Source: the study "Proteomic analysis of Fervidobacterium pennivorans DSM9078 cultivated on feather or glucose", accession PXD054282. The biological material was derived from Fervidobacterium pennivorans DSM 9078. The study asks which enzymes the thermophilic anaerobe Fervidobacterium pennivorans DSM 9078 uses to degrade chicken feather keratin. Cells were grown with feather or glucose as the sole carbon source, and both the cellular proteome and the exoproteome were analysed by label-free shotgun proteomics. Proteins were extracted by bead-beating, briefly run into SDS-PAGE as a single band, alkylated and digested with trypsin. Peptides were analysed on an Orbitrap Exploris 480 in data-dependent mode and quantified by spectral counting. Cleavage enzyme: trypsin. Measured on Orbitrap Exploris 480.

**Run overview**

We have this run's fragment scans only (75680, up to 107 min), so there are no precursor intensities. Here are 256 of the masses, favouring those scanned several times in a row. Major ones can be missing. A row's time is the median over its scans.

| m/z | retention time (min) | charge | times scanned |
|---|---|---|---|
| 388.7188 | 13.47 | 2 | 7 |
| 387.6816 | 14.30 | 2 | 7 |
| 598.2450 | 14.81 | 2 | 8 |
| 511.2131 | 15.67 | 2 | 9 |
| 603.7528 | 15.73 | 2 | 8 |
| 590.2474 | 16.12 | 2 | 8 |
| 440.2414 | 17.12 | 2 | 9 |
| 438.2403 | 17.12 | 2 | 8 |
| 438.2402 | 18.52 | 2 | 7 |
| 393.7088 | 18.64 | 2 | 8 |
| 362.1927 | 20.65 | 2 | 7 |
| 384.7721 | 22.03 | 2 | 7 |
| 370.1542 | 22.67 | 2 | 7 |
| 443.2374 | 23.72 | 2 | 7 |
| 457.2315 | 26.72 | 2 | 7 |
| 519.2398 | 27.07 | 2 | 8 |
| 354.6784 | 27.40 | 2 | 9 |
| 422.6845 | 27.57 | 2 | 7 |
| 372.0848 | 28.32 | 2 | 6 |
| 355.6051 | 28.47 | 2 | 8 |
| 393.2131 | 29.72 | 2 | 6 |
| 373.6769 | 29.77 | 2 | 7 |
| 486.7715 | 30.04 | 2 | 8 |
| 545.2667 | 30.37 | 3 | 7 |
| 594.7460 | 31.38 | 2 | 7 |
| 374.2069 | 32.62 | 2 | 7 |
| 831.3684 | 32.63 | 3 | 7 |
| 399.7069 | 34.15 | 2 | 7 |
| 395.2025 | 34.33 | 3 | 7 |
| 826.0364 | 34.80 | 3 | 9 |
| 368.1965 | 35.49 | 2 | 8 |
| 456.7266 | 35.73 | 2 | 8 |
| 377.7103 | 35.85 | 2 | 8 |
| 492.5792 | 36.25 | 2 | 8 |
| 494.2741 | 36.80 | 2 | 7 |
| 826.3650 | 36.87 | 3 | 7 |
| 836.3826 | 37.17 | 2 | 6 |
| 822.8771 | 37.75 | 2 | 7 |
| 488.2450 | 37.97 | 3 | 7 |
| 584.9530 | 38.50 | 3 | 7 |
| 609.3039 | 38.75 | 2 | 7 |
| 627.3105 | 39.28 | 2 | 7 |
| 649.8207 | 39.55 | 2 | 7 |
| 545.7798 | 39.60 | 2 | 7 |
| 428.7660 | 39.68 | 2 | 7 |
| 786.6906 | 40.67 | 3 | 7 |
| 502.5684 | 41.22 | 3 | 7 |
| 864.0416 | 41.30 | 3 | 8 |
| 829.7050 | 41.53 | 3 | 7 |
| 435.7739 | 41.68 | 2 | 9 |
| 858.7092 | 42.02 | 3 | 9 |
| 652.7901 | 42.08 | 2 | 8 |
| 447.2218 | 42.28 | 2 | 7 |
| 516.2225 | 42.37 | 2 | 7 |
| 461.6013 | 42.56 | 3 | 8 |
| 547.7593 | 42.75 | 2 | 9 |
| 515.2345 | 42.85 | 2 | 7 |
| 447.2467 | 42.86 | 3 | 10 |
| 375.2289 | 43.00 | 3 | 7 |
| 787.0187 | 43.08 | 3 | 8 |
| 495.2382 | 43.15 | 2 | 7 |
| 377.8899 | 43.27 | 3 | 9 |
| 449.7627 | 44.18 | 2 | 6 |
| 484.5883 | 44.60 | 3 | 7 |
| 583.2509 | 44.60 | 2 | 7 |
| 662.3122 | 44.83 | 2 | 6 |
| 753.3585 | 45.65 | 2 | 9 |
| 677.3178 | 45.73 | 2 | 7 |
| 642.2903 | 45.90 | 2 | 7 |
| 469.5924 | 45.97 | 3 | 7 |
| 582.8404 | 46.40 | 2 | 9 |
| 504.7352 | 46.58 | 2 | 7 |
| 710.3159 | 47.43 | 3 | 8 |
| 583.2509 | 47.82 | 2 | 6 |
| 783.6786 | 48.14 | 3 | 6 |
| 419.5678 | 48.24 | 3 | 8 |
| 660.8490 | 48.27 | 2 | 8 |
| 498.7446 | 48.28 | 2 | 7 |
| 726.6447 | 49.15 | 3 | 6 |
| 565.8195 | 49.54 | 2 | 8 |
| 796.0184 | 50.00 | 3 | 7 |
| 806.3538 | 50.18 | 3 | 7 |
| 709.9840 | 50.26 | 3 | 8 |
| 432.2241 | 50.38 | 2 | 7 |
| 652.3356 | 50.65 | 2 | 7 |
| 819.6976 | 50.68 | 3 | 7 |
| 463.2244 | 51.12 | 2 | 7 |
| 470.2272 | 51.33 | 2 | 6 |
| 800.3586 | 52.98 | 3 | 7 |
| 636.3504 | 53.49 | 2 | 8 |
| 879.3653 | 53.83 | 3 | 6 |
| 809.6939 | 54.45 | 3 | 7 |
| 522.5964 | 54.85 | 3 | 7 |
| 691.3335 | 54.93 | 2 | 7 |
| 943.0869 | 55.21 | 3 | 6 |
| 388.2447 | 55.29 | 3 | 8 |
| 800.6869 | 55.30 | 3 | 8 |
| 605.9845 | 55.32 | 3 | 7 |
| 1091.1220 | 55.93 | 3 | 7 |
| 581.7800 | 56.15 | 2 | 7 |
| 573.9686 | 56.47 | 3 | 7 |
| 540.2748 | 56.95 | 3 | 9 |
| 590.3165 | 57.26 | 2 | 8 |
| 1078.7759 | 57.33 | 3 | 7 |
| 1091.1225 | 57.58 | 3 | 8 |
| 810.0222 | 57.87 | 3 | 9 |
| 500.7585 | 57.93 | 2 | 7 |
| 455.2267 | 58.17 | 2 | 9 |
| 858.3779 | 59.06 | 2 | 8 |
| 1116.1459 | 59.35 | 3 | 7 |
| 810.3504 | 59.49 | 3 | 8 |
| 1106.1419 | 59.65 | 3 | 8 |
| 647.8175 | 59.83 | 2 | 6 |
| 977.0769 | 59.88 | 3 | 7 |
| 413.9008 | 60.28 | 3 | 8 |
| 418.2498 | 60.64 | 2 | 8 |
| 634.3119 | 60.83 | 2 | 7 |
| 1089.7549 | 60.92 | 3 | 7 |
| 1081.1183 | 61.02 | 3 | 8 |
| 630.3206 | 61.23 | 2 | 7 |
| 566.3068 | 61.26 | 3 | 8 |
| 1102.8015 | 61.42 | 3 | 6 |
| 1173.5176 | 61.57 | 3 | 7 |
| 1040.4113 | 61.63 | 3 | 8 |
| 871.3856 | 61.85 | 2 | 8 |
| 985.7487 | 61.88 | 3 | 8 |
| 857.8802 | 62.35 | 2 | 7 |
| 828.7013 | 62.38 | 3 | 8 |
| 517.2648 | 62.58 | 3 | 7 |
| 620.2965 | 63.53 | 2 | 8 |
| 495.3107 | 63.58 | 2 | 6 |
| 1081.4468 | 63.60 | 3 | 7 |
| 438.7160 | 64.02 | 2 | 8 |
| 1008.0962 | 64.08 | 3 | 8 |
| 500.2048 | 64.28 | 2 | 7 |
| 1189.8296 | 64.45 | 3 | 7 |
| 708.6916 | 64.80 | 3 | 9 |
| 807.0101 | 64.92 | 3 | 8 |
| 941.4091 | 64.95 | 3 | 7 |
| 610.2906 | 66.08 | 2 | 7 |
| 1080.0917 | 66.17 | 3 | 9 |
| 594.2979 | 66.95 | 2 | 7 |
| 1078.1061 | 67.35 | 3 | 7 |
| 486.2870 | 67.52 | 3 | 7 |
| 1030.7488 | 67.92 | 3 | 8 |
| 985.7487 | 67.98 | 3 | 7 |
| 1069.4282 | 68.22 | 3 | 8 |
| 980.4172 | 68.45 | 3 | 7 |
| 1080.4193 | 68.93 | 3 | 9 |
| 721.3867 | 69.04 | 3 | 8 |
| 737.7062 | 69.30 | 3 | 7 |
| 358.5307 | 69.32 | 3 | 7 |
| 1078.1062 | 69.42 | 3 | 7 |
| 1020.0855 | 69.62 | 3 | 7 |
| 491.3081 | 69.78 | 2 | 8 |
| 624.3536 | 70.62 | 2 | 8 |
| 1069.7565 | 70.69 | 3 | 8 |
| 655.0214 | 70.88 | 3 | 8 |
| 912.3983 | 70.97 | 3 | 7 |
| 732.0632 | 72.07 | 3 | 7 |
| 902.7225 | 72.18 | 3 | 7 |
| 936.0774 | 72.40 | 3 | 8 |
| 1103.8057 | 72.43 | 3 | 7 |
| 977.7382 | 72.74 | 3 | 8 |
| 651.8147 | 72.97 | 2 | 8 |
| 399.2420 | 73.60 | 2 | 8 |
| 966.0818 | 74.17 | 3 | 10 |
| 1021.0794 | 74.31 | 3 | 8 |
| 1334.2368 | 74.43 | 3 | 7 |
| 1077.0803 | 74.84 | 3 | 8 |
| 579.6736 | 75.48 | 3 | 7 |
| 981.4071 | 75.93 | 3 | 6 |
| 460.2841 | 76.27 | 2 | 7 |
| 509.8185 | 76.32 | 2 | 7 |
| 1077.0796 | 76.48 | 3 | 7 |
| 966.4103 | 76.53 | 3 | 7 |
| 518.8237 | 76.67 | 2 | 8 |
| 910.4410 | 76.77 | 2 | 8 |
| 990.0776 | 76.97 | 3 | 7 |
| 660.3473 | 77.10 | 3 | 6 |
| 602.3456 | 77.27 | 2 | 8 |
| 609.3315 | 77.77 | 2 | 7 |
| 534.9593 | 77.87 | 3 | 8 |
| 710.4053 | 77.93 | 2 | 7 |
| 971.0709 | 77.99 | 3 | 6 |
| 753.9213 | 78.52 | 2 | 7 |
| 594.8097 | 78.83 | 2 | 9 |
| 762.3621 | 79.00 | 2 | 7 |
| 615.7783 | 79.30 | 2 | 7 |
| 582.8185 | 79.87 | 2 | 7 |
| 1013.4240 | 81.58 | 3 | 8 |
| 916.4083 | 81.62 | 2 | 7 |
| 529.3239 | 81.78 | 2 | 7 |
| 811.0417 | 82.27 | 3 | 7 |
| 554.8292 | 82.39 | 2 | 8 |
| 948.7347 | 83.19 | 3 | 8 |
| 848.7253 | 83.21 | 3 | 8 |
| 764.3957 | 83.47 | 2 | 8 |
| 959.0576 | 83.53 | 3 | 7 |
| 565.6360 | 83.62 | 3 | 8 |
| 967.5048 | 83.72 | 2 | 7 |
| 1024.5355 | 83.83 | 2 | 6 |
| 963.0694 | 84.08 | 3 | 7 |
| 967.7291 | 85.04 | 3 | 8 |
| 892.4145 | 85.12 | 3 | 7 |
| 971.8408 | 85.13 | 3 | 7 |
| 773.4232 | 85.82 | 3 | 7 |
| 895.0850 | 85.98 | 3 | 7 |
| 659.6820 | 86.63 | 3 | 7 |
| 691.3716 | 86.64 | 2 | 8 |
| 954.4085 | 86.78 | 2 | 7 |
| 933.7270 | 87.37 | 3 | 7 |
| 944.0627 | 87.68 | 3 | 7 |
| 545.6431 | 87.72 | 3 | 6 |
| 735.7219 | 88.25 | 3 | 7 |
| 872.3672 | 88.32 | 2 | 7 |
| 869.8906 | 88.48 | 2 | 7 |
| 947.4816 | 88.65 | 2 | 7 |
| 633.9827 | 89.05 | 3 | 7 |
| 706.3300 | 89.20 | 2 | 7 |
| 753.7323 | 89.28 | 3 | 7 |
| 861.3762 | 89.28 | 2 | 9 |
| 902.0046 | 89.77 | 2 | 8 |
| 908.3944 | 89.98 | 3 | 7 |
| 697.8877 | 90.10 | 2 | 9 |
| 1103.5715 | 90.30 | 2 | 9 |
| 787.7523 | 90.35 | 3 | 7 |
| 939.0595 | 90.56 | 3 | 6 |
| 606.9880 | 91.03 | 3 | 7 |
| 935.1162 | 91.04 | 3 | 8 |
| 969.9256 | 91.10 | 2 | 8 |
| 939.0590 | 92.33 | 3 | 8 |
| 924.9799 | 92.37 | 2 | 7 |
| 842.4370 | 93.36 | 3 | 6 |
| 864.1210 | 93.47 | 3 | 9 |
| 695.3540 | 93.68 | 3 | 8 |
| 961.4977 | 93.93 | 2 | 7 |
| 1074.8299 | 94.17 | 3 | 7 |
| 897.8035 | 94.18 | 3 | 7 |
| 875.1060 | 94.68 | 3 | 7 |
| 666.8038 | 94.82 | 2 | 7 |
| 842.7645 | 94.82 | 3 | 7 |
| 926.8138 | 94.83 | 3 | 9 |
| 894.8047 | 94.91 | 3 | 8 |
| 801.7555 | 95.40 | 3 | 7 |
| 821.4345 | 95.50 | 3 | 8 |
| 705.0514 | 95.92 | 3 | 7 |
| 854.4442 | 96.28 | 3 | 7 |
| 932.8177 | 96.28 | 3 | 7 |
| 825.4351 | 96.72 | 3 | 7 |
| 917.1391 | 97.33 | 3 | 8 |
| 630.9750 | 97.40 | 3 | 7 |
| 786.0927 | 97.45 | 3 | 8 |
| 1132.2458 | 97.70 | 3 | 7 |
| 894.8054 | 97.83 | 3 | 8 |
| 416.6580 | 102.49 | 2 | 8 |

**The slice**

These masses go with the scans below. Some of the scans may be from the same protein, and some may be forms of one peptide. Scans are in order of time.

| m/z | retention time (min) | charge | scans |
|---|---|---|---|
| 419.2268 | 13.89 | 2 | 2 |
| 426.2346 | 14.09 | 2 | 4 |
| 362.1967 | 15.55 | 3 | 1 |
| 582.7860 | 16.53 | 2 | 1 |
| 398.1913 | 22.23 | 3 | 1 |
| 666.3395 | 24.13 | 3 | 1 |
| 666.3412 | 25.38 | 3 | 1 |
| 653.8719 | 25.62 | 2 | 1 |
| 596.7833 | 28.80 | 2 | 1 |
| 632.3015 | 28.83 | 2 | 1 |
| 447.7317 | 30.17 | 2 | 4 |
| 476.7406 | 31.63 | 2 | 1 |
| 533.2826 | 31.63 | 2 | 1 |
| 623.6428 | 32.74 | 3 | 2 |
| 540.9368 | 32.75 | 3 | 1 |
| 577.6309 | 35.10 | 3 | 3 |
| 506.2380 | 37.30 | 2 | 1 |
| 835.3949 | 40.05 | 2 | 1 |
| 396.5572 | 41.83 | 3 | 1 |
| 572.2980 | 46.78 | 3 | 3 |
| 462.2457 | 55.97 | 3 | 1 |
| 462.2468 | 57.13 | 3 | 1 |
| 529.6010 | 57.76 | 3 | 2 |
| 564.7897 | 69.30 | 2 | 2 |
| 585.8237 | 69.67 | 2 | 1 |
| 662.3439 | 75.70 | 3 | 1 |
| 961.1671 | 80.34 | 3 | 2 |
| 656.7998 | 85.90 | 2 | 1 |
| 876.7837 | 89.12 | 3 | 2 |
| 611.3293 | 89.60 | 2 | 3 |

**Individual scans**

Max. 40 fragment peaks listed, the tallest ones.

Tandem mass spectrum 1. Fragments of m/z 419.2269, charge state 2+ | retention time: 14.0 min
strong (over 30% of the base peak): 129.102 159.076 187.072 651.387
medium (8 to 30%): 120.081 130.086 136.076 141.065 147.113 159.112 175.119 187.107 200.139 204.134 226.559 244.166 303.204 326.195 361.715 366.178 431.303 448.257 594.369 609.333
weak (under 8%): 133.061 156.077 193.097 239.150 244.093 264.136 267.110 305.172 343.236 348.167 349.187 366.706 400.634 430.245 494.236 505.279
Candidate peptides:
- DAGYKVGK (near certain, 99%)
Protein: ABC-type dipeptide transport system, periplasmic component (Ferpe_0409, H9UAK6)
Explained peaks: 159.076 a2 | 129.102 y1-H2O | 651.387 y6 | 187.072 b2 | 136.076 imm. Y | 147.113 y1 | 303.204 y3 | 187.107 y2-NH3 | 361.715 y7++ | 204.134 y2 | 448.257 GYKV internal | 130.086 y1-NH3 | 326.195 y6++ | 431.303 y4 | 594.369 y5 | 244.093 b3 | 349.187 GYK internal

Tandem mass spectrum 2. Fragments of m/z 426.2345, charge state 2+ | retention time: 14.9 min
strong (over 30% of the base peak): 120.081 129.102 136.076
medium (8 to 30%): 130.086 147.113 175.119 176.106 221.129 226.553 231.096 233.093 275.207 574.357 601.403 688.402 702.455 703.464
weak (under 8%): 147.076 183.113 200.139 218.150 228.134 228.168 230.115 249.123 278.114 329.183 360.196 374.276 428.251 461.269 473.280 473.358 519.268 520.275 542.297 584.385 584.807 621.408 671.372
Candidate peptides:
- YNLDKAK (near certain, 99%)
Protein: ABC-type dipeptide transport system, periplasmic component (Ferpe_0409, H9UAK6)
Explained peaks: 136.076 imm. Y | 129.102 y1-H2O | 147.113 y1 | 130.086 y1-NH3 | 574.357 y5 | 688.402 y6 | 671.372 y6-NH3 | 278.114 b2 | 218.150 y2 | 461.269 y4 | 428.251 LDKA internal | 200.139 y2-H2O

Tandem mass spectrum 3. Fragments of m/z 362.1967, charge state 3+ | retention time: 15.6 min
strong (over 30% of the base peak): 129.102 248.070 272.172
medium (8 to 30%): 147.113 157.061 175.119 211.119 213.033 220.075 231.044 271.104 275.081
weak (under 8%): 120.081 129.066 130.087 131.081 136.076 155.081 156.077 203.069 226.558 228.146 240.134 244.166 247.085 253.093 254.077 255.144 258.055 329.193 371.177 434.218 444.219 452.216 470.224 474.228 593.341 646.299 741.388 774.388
Candidate peptides:
- NTKPGLSDPR (likely, 75%)
Protein: ABC-type dipeptide transport system, periplasmic component (Ferpe_0409, H9UAK6), if the peptide is right
Explained peaks: 272.172 y2 | 175.119 y1 | 470.224 PGLSD internal | 741.388 y7 | 474.228 y4 | 255.144 y2-NH3 | 593.341 b6-H2O

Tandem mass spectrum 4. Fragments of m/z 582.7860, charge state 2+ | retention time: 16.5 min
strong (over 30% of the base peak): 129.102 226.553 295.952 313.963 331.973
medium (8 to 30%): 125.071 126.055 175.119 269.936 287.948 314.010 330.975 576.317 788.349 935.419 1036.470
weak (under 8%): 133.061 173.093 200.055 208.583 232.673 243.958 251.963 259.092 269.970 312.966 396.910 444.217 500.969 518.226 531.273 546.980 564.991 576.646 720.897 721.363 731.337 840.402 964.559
Candidate peptides:
- KTFGTADGRPD (very likely, 90%)
Protein: ABC-type dipeptide transport system, periplasmic component (Ferpe_0409, H9UAK6)
Explained peaks: 935.419 y9 | 1036.470 y10 | 788.349 y8 | 444.217 y4 | 731.337 y7 | 721.363 b7

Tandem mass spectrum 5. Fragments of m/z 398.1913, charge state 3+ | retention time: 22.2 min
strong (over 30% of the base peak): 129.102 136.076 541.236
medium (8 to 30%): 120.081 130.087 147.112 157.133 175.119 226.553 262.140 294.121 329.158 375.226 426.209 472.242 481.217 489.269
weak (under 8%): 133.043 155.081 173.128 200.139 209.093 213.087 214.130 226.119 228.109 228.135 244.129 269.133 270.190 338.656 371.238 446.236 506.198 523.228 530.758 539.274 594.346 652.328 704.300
Candidate peptides:
- DGRPDYNLDK (near certain, 99%)
Protein: ABC-type dipeptide transport system, periplasmic component (Ferpe_0409, H9UAK6)
Explained peaks: 136.076 imm. Y | 541.236 b5 | 129.102 y1-H2O | 147.112 y1 | 262.140 y2 | 130.087 y1-NH3 | 472.242 y4-NH3 | 489.269 y4 | 375.226 y3 | 426.209 b4 | 329.158 b3 | 704.300 b6 | 523.228 b5-H2O | 228.135 NL internal | 213.087 PD internal | 244.129 y2-H2O | 530.758 y9-NH3++ | 200.139 NL-CO internal | 214.130 GR internal | 539.274 y9++ | 652.328 y5

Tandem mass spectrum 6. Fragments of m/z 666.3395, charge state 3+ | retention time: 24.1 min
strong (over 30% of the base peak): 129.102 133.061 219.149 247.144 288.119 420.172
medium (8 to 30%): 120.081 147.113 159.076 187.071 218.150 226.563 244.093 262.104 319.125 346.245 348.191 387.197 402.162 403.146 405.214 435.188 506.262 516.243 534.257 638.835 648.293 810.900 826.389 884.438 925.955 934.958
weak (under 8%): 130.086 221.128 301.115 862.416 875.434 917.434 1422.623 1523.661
Candidate peptides:
- KTFGTADGRPDYNLDKAK (very likely, 90%)
Protein: ABC-type dipeptide transport system, periplasmic component (Ferpe_0409, H9UAK6)
Explained peaks: 129.102 y1-H2O | 288.119 TAD internal | 934.958 y17++ | 244.093 ADG internal | 884.438 y16++ | 120.081 imm. F | 638.835 y11++ | 218.150 y2 | 810.900 y15++ | 147.113 y1 | 346.245 y3 | 925.955 b17++ | 826.389 b15++ | 130.086 y1-NH3 | 875.434 y16-H2O++

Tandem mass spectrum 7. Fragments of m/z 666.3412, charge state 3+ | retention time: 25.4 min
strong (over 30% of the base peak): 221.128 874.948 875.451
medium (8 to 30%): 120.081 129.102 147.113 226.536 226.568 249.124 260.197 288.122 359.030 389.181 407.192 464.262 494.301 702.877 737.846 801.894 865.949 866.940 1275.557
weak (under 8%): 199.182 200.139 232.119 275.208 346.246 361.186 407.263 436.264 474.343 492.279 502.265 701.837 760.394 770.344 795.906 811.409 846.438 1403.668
Candidate peptides:
- TFGTADGRPDYNLDKAKK (near certain, 99%)
Protein: ABC-type dipeptide transport system, periplasmic component (Ferpe_0409, H9UAK6)
Explained peaks: 221.128 a2 | 875.451 y16++ isotope | 874.948 y16++ | 129.102 y1-H2O | 120.081 imm. F | 702.877 y12++ | 389.181 b4-H2O | 249.124 b2 | 407.192 b4 | 865.949 y16-H2O++ | 147.113 y1 | 846.438 y15++ | 474.343 y4 | 760.394 y13++ | 346.246 y3 | 275.208 y2 | 200.139 KA internal

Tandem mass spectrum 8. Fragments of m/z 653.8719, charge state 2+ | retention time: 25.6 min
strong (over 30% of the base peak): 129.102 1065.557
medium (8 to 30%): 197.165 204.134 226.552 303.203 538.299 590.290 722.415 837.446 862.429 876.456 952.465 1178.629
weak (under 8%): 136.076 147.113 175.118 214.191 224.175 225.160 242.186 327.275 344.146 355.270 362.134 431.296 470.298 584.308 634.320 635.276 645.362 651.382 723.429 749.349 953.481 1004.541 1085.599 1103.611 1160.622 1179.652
Relative to scan 1, the neutral mass is about 469.29 Da heavier. The peaks in common include scan 1's y1, y2, y3, y4 and y6.
Candidate peptides:
- KILDDAGYKVGK (near certain, 99%)
Protein: ABC-type dipeptide transport system, periplasmic component (Ferpe_0409, H9UAK6)
Explained peaks: 129.102 y1-H2O | 1065.557 y10 | 204.134 y2 | 952.465 y9 | 1178.629 y11 | 837.446 y8 | 303.203 y3 | 722.415 y7 | 147.113 y1 | 242.186 b2 | 1004.541 b9 | 431.296 y4 | 651.382 y6 | 470.298 b4 | 214.191 a2 | 224.175 b2-H2O | 1103.611 b10 | 225.160 b2-NH3 | 645.362 precursor-NH3++ | 344.146 LDD internal | 1085.599 b10-H2O | 1160.622 b11 | 136.076 imm. Y | 355.270 b3 | 327.275 a3

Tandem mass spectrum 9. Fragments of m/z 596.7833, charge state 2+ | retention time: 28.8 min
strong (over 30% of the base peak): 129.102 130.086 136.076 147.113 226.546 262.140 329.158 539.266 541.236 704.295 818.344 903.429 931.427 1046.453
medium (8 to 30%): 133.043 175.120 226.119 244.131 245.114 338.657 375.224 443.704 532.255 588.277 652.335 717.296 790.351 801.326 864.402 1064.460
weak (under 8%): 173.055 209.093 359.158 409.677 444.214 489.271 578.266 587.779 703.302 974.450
Same neutral mass as scan 5, at another charge, but 7 min later. Recurring here: scan 5's b5, b6, y1, y2, y3, y4, y5 and y9++.
Candidate peptides:
- DGRPDYNLDK (near certain, 99%)
Protein: ABC-type dipeptide transport system, periplasmic component (Ferpe_0409, H9UAK6)
Explained peaks: 818.344 b7 | 129.102 y1-H2O | 147.113 y1 | 1046.453 b9 | 262.140 y2 | 130.086 y1-NH3 | 541.236 b5 | 903.429 a8 | 931.427 b8 | 539.266 y9++ | 136.076 imm. Y | 704.295 b6 | 329.158 b3 | 864.402 y7 | 375.224 y3 | 652.335 y5 | 790.351 a7 | 244.131 y2-H2O | 245.114 y2-NH3 | 588.277 precursor-H2O++ isotope | 532.255 RPDY internal | 409.677 b7++ | 173.055 b2 | 489.271 y4 | 587.779 precursor-H2O++

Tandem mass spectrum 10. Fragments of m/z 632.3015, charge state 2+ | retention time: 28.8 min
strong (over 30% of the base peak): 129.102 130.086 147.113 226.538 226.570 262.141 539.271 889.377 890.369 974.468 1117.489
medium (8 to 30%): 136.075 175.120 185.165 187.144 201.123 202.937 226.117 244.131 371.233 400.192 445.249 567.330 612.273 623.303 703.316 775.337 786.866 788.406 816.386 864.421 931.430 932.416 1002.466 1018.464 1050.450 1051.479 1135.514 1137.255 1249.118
Compared with scan 5, the neutral mass is about 71.04 Da heavier. The peaks in common include that scan's y1, y2 and y9++. Shifted by that mass: scan 5's b3 to 400.192 (b4 here), b5 to 612.273 (b6 here), b6 to 775.337 (b7 here).
Candidate peptides:
- ADGRPDYNLDK (near certain, 99%)
Protein: ABC-type dipeptide transport system, periplasmic component (Ferpe_0409, H9UAK6)
Explained peaks: 539.271 y9++ | 129.102 y1-H2O | 147.113 y1 | 889.377 b8 | 262.141 y2 | 1117.489 b10 | 130.086 y1-NH3 | 974.468 a9 | 612.273 b6 | 775.337 b7 | 136.075 imm. Y | 1002.466 b9 | 864.421 y7 | 400.192 b4 | 244.131 y2-H2O | 623.303 precursor-H2O++

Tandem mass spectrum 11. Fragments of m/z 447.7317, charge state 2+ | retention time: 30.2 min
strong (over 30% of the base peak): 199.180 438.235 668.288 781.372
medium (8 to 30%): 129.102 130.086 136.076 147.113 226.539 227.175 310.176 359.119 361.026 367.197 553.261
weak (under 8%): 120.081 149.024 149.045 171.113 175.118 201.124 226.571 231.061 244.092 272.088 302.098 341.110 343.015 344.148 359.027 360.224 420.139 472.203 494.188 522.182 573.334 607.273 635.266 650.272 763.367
Candidate peptides:
- ILDDAGYK (near certain, 99%)
Protein: ABC-type dipeptide transport system, periplasmic component (Ferpe_0409, H9UAK6)
Explained peaks: 781.372 y7 | 668.288 y6 | 199.180 a2 | 438.235 y4 | 367.197 y3 | 147.113 y1 | 359.119 DDAG internal | 553.261 y5 | 129.102 y1-H2O | 310.176 y2 | 136.076 imm. Y | 227.175 b2 | 130.086 y1-NH3 | 302.098 DDA internal | 344.148 LDD internal | 244.092 DAG internal | 231.061 DD internal | 763.367 y7-H2O | 650.272 y6-H2O

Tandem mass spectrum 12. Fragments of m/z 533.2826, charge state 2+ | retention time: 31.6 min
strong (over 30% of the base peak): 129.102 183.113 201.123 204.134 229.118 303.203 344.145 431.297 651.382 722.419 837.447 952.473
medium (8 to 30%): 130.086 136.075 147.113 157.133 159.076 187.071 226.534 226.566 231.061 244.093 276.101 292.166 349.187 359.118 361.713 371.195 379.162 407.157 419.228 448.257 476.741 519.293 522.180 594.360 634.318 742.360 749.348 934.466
Compared with scan 1, the neutral mass is about 228.11 Da heavier. Recurring here: that scan's y1, y2, y3, y4, y5, y6 and y7++.
Candidate peptides:
- LDDAGYKVGK (near certain, 99%)
Protein: ABC-type dipeptide transport system, periplasmic component (Ferpe_0409, H9UAK6)
Explained peaks: 129.102 y1-H2O | 952.473 y9 | 837.447 y8 | 201.123 a2 | 651.382 y6 | 229.118 b2 | 344.145 b3 | 722.419 y7 | 204.134 y2 | 303.203 y3 | 431.297 y4 | 476.741 y9++ | 136.075 imm. Y | 361.713 y7++ | 419.228 y8++ | 147.113 y1 | 448.257 GYKV internal | 159.076 DA-CO internal | 594.360 y5 | 292.166 YK internal | 407.157 DAGY internal | 130.086 y1-NH3 | 244.093 DAG internal | 231.061 DD internal | 359.118 DDAG internal | 187.071 DA internal | 934.466 y9-H2O | 349.187 GYK internal

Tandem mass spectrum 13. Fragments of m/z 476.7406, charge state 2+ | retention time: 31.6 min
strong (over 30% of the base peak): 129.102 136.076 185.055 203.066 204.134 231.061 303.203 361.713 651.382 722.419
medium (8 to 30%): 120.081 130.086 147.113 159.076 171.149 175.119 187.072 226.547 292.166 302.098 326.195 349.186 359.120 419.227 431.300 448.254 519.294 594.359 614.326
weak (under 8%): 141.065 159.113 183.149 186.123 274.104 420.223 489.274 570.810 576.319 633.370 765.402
Against scan 12, the neutral mass is about 113.08 Da lighter. The peaks in common include scan 12's y2, y3, y4, y5, y6, y7, y7++ and y8++. Moved by the same mass: that scan's b3 to 231.061 (b2 here).
Candidate peptides:
- DDAGYKVGK (near certain, 99%)
Protein: ABC-type dipeptide transport system, periplasmic component (Ferpe_0409, H9UAK6)
Explained peaks: 231.061 b2 | 129.102 y1-H2O | 651.382 y6 | 203.066 a2 | 722.419 y7 | 204.134 y2 | 136.076 imm. Y | 303.203 y3 | 361.713 y7++ | 159.076 DA-CO internal | 448.254 GYKV internal | 147.113 y1 | 431.300 y4 | 594.359 y5 | 130.086 y1-NH3 | 302.098 b3 | 419.227 y8++ | 359.120 b4 | 292.166 YK internal | 326.195 y6++ | 349.186 GYK internal | 187.072 DA internal | 186.123 y2-H2O | 274.104 a3 | 420.223 AGYK internal

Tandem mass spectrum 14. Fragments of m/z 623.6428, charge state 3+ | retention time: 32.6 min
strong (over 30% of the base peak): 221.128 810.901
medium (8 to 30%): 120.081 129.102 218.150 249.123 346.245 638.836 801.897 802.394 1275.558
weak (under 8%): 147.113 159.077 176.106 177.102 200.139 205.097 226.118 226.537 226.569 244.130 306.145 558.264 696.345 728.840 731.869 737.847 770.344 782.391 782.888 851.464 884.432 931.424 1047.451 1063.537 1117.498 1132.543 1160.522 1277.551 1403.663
Against scan 6, this peptide measures about 128.09 Da lighter. Shared peaks include that scan's y1, y2, y3, y11++, y15++ and y16++.
Candidate peptides:
- TFGTADGRPDYNLDKAK (near certain, 99%)
Protein: ABC-type dipeptide transport system, periplasmic component (Ferpe_0409, H9UAK6)
Explained peaks: 221.128 a2 | 810.901 y15++ | 129.102 y1-H2O | 120.081 imm. F | 249.123 b2 | 638.836 y11++ | 802.394 y15-NH3++ | 218.150 y2 | 346.245 y3 | 801.897 y15-H2O++ | 731.869 y13++ | 147.113 y1 | 782.888 y14++ isotope | 177.102 FG-CO internal | 696.345 y12++ | 782.391 y14++ | 851.464 y7 | 306.145 b3 | 244.130 DK internal | 1277.551 b12-H2O | 884.432 y16++ | 1063.537 y9 | 159.077 GT internal | 205.097 FG internal | 200.139 y2-H2O

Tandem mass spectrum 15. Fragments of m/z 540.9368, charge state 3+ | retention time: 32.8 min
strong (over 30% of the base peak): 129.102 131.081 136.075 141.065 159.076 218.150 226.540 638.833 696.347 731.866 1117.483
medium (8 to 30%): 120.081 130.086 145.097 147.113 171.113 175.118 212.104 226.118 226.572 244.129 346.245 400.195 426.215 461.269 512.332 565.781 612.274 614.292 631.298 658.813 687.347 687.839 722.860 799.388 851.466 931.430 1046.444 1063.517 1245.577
Against scan 14, this peptide measures about 248.12 Da lighter. Shared peaks include that scan's y1, y2, y3, y7, y11++, y12++ and y13++.
Candidate peptides:
- GTADGRPDYNLDKAK (near certain, 99%)
Protein: ABC-type dipeptide transport system, periplasmic component (Ferpe_0409, H9UAK6)
Explained peaks: 129.102 y1-H2O | 731.866 y13++ | 131.081 a2 | 696.347 y12++ | 159.076 b2 | 638.833 y11++ | 141.065 b2-H2O | 136.075 imm. Y | 218.150 y2 | 147.113 y1 | 346.245 y3 | 400.195 ADGR internal | 461.269 y4 | 212.104 b3-H2O | 687.839 y12-NH3++ | 130.086 y1-NH3 | 722.860 y13-H2O++ | 851.466 y7 | 687.347 y12-H2O++ | 244.129 DK internal

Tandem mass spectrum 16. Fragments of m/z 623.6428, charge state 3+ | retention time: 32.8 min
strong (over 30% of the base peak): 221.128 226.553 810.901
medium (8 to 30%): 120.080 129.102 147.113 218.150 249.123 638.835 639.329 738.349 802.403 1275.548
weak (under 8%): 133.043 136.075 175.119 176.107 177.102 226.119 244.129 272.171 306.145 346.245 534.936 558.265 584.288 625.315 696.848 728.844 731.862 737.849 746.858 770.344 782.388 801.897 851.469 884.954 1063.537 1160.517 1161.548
The same precursor as scan 14 and at about the same time. The peaks in common include that scan's y2, y3, y7, y9, y11++, y13++, y14++ and y15++.
Candidate peptides:
- TFGTADGRPDYNLDKAK (near certain, 99%)
Protein: ABC-type dipeptide transport system, periplasmic component (Ferpe_0409, H9UAK6)
Explained peaks: 221.128 a2 | 810.901 y15++ | 129.102 y1-H2O | 120.080 imm. F | 249.123 b2 | 802.403 y15-H2O++ isotope | 218.150 y2 | 147.113 y1 | 638.835 y11++ | 801.897 y15-H2O++ | 346.245 y3 | 782.388 y14++ | 731.862 y13++ | 851.469 y7 | 136.075 imm. Y | 244.129 DK internal | 1063.537 y9 | 306.145 b3

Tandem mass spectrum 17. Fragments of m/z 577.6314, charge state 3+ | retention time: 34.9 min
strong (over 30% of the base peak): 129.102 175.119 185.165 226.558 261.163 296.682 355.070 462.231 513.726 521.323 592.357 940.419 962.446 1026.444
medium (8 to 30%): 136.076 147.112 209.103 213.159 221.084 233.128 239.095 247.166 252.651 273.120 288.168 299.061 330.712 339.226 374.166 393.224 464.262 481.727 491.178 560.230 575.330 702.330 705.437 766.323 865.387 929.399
Candidate peptides:
- KAIAHAIPYDDM(ox)LEK (very likely, 90%)
Protein: ABC-type dipeptide transport system, periplasmic component (Ferpe_0409, H9UAK6)
Explained peaks: 261.163 b5++ | 1026.444 y8 | 962.446 y8-CH4SO | 296.682 b6++ | 592.357 b6 | 129.102 y1-H2O | 513.726 y8++ | 521.323 b5 | 766.323 y6 | 929.399 y7 | 705.437 b7 | 252.651 b5-NH3++ | 393.224 AIAH internal | 481.727 y8-CH4SO++ | 147.112 y1 | 491.178 PYDD internal | 702.330 y6-CH4SO | 209.103 AH internal | 288.168 b6-NH3++ | 136.076 imm. Y | 575.330 b6-NH3

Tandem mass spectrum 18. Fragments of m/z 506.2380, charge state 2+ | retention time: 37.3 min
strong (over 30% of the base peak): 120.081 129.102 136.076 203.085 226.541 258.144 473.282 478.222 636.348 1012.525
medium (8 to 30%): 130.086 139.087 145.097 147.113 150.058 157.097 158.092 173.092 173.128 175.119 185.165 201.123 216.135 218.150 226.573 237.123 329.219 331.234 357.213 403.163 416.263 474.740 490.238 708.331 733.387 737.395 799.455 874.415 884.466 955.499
Candidate peptides:
- M(ox)MC(cam)ELIAK (toss-up, 55%)
- MM(ox)C(cam)ELIAK (long shot, 30%)
Localization is not certain.
Protein: ABC-type dipeptide transport system, periplasmic component (Ferpe_0409, H9UAK6)
Explained peaks (first sequence): 129.102 y1-H2O | 201.123 y2-NH3 | 147.113 y1 | 218.150 y2 | 733.387 y6 | 130.086 y1-NH3 | 331.234 y3

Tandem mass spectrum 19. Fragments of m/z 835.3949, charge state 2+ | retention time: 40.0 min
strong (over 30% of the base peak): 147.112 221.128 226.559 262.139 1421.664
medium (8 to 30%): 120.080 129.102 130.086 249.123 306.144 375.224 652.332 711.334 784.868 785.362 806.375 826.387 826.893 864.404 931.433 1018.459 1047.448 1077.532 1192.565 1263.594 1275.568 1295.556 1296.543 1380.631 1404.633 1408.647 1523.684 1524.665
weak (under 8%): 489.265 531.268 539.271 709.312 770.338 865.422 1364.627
Against scan 14, the neutral mass is about 199.13 Da lighter. Shared peaks include scan 14's b2, b3 and y1. Shifted by that mass, divided by the ion's charge: scan 14's y7 to 652.332 (y5 here), y9 to 864.404 (y7 here), y11++ to 539.271 (y9++ here), y15++ to 711.334 (y13++ here), y16++ to 784.868 (y14++ here).
Candidate peptides:
- TFGTADGRPDYNLDK (near certain, 99%)
Protein: ABC-type dipeptide transport system, periplasmic component (Ferpe_0409, H9UAK6)
Explained peaks: 221.128 a2 | 262.139 y2 | 1421.664 y13 | 147.112 y1 | 1018.459 b10 | 249.123 b2 | 1077.532 y9 | 1523.684 b14 | 130.086 y1-NH3 | 129.102 y1-H2O | 711.334 y13++ | 1295.556 b12 | 306.144 b3 | 826.893 precursor-H2O++ isotope | 1263.594 y11 | 652.332 y5 | 375.224 y3 | 1408.647 b13 | 120.080 imm. F | 864.404 y7 | 806.375 b8 | 784.868 y14++ | 1192.565 y10 | 826.387 precursor-H2O++ | 1404.633 y13-NH3 | 1364.627 y12 | 539.271 y9++ | 489.265 y4

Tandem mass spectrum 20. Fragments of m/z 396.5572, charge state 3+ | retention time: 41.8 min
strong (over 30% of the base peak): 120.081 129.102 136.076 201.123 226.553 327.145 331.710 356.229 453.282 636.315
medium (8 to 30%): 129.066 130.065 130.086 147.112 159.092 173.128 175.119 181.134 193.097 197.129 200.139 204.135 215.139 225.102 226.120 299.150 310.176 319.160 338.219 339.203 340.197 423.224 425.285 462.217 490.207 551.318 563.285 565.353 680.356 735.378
Candidate peptides:
- KNLPVGT(-h2o)WYK (very likely, 85%)
Protein: ABC-type dipeptide transport system, periplasmic component (Ferpe_0409, H9UAK6)
Explained peaks: 129.102 y1-H2O | 636.315 y5 | 356.229 b3 | 136.076 imm. Y | 327.145 GT(-h2o)W internal | 453.282 b4 | 147.112 y1 | 339.203 b3-NH3 | 226.120 b2-NH3 | 130.086 y1-NH3 | 310.176 y2 | 338.219 b3-H2O | 159.092 imm. W | 735.378 y6 | 490.207 GT(-h2o)WY internal | 425.285 a4

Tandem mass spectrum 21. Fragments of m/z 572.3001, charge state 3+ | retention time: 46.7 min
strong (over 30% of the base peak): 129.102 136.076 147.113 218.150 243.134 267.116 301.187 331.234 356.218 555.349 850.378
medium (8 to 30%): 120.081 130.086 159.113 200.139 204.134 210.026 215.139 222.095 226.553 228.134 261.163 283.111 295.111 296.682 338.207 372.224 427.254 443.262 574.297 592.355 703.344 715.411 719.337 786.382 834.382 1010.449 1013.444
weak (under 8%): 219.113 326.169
Relative to scan 17, the neutral mass is about 15.99 Da lighter. Shared peaks include that scan's b5++, b6, b6++ and y1. Moved by the same mass: scan 17's y8 to 1010.449.
Candidate peptides:
- KAIAHAIPYDDMLEK (very likely, 90%)
Protein: ABC-type dipeptide transport system, periplasmic component (Ferpe_0409, H9UAK6)
Explained peaks: 136.076 imm. Y | 129.102 y1-H2O | 147.113 y1 | 261.163 b5++ | 200.139 b2 | 1010.449 y8 | 592.355 b6 | 296.682 b6++ | 130.086 y1-NH3
Likely co-fragmented peptide: MYM(ox)EMAAPGK, 2+, precursor 572.75. Ions: 204.134 y2 | 295.111 b2 | 301.187 y3 | 372.224 y4 | 443.262 y5 | 574.297 y6 | 703.344 y7 | 850.378 y8 | 1013.444 y9

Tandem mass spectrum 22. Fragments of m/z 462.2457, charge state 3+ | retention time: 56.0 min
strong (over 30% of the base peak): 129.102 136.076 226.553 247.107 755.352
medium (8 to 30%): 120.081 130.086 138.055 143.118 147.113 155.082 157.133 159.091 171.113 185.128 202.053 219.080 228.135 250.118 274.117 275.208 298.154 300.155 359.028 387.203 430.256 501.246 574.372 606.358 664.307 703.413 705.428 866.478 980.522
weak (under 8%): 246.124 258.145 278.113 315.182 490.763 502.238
Candidate peptides:
- QYINYELWKK (near certain, 99%)
Protein: ABC-type dipeptide transport system, periplasmic component (Ferpe_0409, H9UAK6)
Explained peaks: 136.076 imm. Y | 129.102 y1-H2O | 159.091 imm. W | 147.113 y1 | 501.246 b4-H2O | 275.208 y2 | 703.413 y5 | 574.372 y4 | 274.117 b2-H2O | 250.118 NY-CO internal | 387.203 b3-H2O | 980.522 y7 | 130.086 y1-NH3 | 228.135 IN internal | 664.307 b5-H2O | 866.478 y6 | 315.182 WK internal | 278.113 NY internal | 490.763 y7++

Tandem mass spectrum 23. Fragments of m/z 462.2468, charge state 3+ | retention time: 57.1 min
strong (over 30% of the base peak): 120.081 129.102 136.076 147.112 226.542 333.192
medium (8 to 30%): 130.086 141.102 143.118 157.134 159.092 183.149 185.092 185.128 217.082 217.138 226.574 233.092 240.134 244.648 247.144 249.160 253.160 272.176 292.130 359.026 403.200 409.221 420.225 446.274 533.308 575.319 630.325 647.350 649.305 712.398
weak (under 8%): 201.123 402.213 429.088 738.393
Candidate peptides:
- KQYINYELWK (near certain, 99%)
Protein: ABC-type dipeptide transport system, periplasmic component (Ferpe_0409, H9UAK6)
Explained peaks: 136.076 imm. Y | 129.102 y1-H2O | 120.081 b2-H2O++ | 333.192 y2 | 147.112 y1 | 159.092 imm. W | 420.225 b3 | 446.274 y3 | 130.086 y1-NH3 | 240.134 b2-NH3 | 575.319 y4 | 533.308 b4 | 630.325 b5-NH3 | 647.350 b5 | 403.200 b3-NH3 | 292.130 QY internal | 402.213 b3-H2O

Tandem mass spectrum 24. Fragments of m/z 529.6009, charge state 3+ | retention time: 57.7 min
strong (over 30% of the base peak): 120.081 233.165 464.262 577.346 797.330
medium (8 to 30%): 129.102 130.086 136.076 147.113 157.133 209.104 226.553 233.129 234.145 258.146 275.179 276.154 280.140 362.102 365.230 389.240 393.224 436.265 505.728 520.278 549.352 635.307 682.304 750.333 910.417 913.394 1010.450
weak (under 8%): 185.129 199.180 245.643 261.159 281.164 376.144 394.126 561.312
Compared with scan 21, this peptide measures about 128.10 Da lighter. Recurring here: that scan's y1 and y8. Moved by the same mass: that scan's b6 to 464.262 (b5 here).
Candidate peptides:
- AIAHAIPYDDMLEK (near certain, 99%)
Protein: ABC-type dipeptide transport system, periplasmic component (Ferpe_0409, H9UAK6)
Explained peaks: 577.346 b6 | 464.262 b5 | 750.333 y6 | 157.133 a2 | 129.102 y1-H2O | 136.076 imm. Y | 393.224 b4 | 913.394 y7 | 209.104 AH internal | 280.140 AHA internal | 147.113 y1 | 1010.450 y8 | 258.146 y2-H2O | 635.307 y5 | 365.230 a4 | 362.102 DDM internal | 505.728 y8++ | 520.278 y4 | 276.154 y2 | 389.240 y3 | 436.265 a5 | 549.352 a6 | 130.086 y1-NH3 | 185.129 b2 | 394.126 YDD internal

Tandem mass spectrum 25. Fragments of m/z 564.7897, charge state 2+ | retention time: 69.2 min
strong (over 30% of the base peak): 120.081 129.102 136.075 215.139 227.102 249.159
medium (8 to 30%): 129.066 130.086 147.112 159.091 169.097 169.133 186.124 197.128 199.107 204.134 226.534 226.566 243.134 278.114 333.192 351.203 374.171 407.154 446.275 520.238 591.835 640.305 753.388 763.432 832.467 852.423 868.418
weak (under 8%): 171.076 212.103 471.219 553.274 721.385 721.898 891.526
Relative to scan 23, the neutral mass is about 256.15 Da lighter. Shared peaks include scan 23's y1, y2 and y3.
Candidate peptides:
- YINYELWK (near certain, 98%)
Protein: ABC-type dipeptide transport system, periplasmic component (Ferpe_0409, H9UAK6)
Explained peaks: 136.075 imm. Y | 249.159 a2 | 129.102 y1-H2O | 852.423 y6 | 374.171 b3-NH3 | 333.192 y2 | 407.154 NYE internal | 147.112 y1 | 446.275 y3 | 130.086 y1-NH3 | 520.238 INYE internal | 159.091 imm. W

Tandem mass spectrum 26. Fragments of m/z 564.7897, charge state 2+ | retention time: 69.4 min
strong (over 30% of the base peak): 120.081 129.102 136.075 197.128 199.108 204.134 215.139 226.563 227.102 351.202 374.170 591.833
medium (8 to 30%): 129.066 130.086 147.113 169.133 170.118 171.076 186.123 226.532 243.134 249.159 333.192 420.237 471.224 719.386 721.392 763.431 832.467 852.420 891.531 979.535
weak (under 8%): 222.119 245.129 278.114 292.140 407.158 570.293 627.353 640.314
Same precursor as scan 25 and at about the same time. Recurring here: that scan's y1, y2 and y6.
Candidate peptides:
- YINYELWK (likely, 65%)
Protein: ABC-type dipeptide transport system, periplasmic component (Ferpe_0409, H9UAK6), if the peptide is right
Explained peaks: 136.075 imm. Y | 129.102 y1-H2O | 374.170 b3-NH3 | 249.159 a2 | 147.113 y1 | 130.086 y1-NH3 | 852.420 y6 | 333.192 y2 | 407.158 NYE internal

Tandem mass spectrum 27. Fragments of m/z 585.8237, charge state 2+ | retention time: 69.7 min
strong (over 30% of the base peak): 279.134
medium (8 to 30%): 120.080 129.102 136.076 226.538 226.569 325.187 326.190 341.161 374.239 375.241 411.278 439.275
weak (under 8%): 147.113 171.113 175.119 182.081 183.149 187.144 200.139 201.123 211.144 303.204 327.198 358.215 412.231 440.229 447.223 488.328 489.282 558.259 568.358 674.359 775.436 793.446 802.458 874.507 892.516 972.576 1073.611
Candidate peptides:
- KLSYTISVPY (likely, 80%)
Protein: ABC-type dipeptide transport system, periplasmic component (Ferpe_0409, H9UAK6), if the peptide is right
Explained peaks: 279.134 y2 | 136.076 imm. Y | 874.507 b8-H2O | 892.516 b8 | 775.436 b7-H2O | 793.446 b7 | 182.081 y1 | 447.223 y4-H2O

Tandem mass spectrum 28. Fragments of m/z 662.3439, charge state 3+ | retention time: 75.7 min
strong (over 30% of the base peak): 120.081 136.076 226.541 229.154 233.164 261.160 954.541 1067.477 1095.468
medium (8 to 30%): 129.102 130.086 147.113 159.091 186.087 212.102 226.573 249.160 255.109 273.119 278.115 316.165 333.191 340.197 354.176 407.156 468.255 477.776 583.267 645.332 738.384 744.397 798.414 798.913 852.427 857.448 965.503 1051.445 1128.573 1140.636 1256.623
Against scan 25, the neutral mass is about 856.45 Da heavier. Shared peaks include scan 25's y1, y2 and y6.
Candidate peptides:
- LFEPNKQYINYELWK (near certain, 99%)
Protein: ABC-type dipeptide transport system, periplasmic component (Ferpe_0409, H9UAK6)
Explained peaks: 233.164 a2 | 120.081 imm. F | 136.076 imm. Y | 261.160 b2 | 129.102 y1-H2O | 159.091 imm. W | 852.427 y6 | 333.191 y2 | 147.113 y1 | 798.913 y12++ isotope | 340.197 PNK internal | 212.102 PN internal | 857.448 b7 | 1128.573 y8 | 798.414 y12++ | 738.384 y5 | 965.503 y7 | 278.115 NY internal | 407.156 NYE internal | 130.086 y1-NH3 | 468.255 PNKQ internal | 316.165 y2-NH3 | 1256.623 y9

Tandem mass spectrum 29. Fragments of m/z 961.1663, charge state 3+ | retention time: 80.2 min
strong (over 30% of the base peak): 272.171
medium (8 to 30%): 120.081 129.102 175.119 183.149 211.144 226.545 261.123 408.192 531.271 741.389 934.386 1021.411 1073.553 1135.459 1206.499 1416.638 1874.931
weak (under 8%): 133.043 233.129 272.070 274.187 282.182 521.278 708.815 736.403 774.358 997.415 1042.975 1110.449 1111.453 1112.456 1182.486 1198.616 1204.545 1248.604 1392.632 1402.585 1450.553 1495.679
Candidate peptides:
- SKPYFLPDGVGFVYLNNTKPGLSDPR (toss-up, 60%)
Protein: ABC-type dipeptide transport system, periplasmic component (Ferpe_0409, H9UAK6), if the peptide is right
Explained peaks: 272.171 y2 | 408.192 PYF internal | 175.119 y1 | 120.081 imm. F | 741.389 y7 | 1073.553 y20++ | 521.278 PYFL internal | 1198.616 y11 | 736.403 b6

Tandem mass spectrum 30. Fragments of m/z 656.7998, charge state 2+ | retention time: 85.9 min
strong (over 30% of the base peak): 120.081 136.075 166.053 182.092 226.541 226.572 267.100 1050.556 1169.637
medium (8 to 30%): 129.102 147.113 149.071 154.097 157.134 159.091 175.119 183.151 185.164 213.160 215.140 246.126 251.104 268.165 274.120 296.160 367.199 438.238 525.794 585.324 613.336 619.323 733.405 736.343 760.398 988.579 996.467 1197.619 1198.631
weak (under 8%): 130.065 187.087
Candidate peptides: no reliable match

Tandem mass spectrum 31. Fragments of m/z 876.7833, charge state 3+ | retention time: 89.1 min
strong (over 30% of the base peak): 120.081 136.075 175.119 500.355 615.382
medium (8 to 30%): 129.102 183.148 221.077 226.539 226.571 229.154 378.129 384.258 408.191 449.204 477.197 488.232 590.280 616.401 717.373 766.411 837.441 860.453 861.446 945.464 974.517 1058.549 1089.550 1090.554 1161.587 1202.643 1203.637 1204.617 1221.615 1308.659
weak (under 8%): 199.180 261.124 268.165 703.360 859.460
Candidate peptides:
- SKPYFLPDGVGFVYLNNTKPGLSD (very likely, 90%)
Protein: ABC-type dipeptide transport system, periplasmic component (Ferpe_0409, H9UAK6)
Explained peaks: 136.075 imm. Y | 120.081 imm. F | 488.232 y5 | 945.464 y9 | 1161.587 b11 | 1221.615 y11 | 1308.659 b12 | 408.191 PYF internal | 1204.617 b22++ | 1058.549 y10 | 717.373 y7 | 221.077 y2 | 268.165 PGL internal

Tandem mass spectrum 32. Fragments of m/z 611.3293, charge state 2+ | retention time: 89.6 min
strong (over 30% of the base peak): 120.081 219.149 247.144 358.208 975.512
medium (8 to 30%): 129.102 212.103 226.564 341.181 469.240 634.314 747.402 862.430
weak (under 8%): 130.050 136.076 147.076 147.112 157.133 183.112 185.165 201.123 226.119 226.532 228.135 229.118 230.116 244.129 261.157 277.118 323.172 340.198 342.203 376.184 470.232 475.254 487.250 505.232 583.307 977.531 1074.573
Candidate peptides:
- FVIDLFEPNK (near certain, 99%)
Protein: ABC-type dipeptide transport system, periplasmic component (Ferpe_0409, H9UAK6)
Explained peaks: 219.149 a2 | 120.081 imm. F | 358.208 y3 | 247.144 b2 | 975.512 y8 | 862.430 y7 | 747.402 y6 | 129.102 y1-H2O | 469.240 y4-H2O | 634.314 y5 | 212.103 PN internal | 341.181 y3-NH3 | 261.157 y2 | 487.250 y4 | 229.118 ID internal | 277.118 FE internal | 201.123 ID-CO internal | 376.184 DLF internal | 340.198 y3-H2O | 342.203 IDL internal | 505.232 DLFE internal | 147.112 y1 | 475.254 b4 | 1074.573 y9 | 244.129 y2-NH3

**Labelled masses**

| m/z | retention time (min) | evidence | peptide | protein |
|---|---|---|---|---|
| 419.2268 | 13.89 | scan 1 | DAGYKVGK | ABC-type dipeptide transport system, periplasmic component (H9UAK6) |
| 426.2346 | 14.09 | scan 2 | YNLDKAK | ABC-type dipeptide transport system, periplasmic component (H9UAK6) |
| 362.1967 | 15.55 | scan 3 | NTKPGLSDPR (uncertain) | ABC-type dipeptide transport system, periplasmic component (H9UAK6), if the peptide is right |
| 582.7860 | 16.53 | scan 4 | KTFGTADGRPD | ABC-type dipeptide transport system, periplasmic component (H9UAK6) |
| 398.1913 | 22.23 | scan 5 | DGRPDYNLDK | ABC-type dipeptide transport system, periplasmic component (H9UAK6) |
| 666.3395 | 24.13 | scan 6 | KTFGTADGRPDYNLDKAK | ABC-type dipeptide transport system, periplasmic component (H9UAK6) |
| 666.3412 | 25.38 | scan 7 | TFGTADGRPDYNLDKAKK | ABC-type dipeptide transport system, periplasmic component (H9UAK6) |
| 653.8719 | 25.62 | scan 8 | KILDDAGYKVGK | ABC-type dipeptide transport system, periplasmic component (H9UAK6) |
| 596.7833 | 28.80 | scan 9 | DGRPDYNLDK | ABC-type dipeptide transport system, periplasmic component (H9UAK6) |
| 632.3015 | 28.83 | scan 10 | ADGRPDYNLDK | ABC-type dipeptide transport system, periplasmic component (H9UAK6) |
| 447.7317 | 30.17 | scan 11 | ILDDAGYK | ABC-type dipeptide transport system, periplasmic component (H9UAK6) |
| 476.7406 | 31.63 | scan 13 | DDAGYKVGK | ABC-type dipeptide transport system, periplasmic component (H9UAK6) |
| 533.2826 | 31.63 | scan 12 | LDDAGYKVGK | ABC-type dipeptide transport system, periplasmic component (H9UAK6) |
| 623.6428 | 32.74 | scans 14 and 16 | TFGTADGRPDYNLDKAK | ABC-type dipeptide transport system, periplasmic component (H9UAK6) |
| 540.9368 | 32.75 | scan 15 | GTADGRPDYNLDKAK | ABC-type dipeptide transport system, periplasmic component (H9UAK6) |
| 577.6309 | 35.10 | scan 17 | KAIAHAIPYDDM(ox)LEK | ABC-type dipeptide transport system, periplasmic component (H9UAK6) |
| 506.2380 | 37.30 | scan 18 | M(ox)MC(cam)ELIAK (site uncertain) | ABC-type dipeptide transport system, periplasmic component (H9UAK6) |
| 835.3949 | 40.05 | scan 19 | TFGTADGRPDYNLDK | ABC-type dipeptide transport system, periplasmic component (H9UAK6) |
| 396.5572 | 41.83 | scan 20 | KNLPVGT(-h2o)WYK | ABC-type dipeptide transport system, periplasmic component (H9UAK6) |
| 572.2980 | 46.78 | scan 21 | KAIAHAIPYDDMLEK | ABC-type dipeptide transport system, periplasmic component (H9UAK6) |
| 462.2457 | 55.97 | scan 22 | QYINYELWKK | ABC-type dipeptide transport system, periplasmic component (H9UAK6) |
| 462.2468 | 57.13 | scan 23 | KQYINYELWK | ABC-type dipeptide transport system, periplasmic component (H9UAK6) |
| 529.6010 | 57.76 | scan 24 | AIAHAIPYDDMLEK | ABC-type dipeptide transport system, periplasmic component (H9UAK6) |
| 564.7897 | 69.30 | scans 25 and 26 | YINYELWK | ABC-type dipeptide transport system, periplasmic component (H9UAK6) |
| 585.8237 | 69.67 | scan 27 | KLSYTISVPY (uncertain) | ABC-type dipeptide transport system, periplasmic component (H9UAK6), if the peptide is right |
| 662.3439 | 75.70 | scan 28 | LFEPNKQYINYELWK | ABC-type dipeptide transport system, periplasmic component (H9UAK6) |
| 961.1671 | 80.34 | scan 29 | SKPYFLPDGVGFVYLNNTKPGLSDPR (uncertain) | ABC-type dipeptide transport system, periplasmic component (H9UAK6), if the peptide is right |
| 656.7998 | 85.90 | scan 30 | unknown | - |
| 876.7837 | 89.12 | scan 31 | SKPYFLPDGVGFVYLNNTKPGLSD | ABC-type dipeptide transport system, periplasmic component (H9UAK6) |
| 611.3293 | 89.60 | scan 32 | FVIDLFEPNK | ABC-type dipeptide transport system, periplasmic component (H9UAK6) |

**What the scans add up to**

- Scans 1, 2, 4, 5, 6, 7, 8, 9, 10, 11, 12, 13, 14, 15, 16, 17, 18, 19, 20, 21, 22, 23, 24, 25, 28, 31 and 32: 24 peptides of ABC-type dipeptide transport system, periplasmic component (Ferpe_0409, H9UAK6). These scans cover residues 266-299, 304-318, 331-379 and 406-413 of its 604 residues. Scans 3, 26, 27 and 29 may belong here too.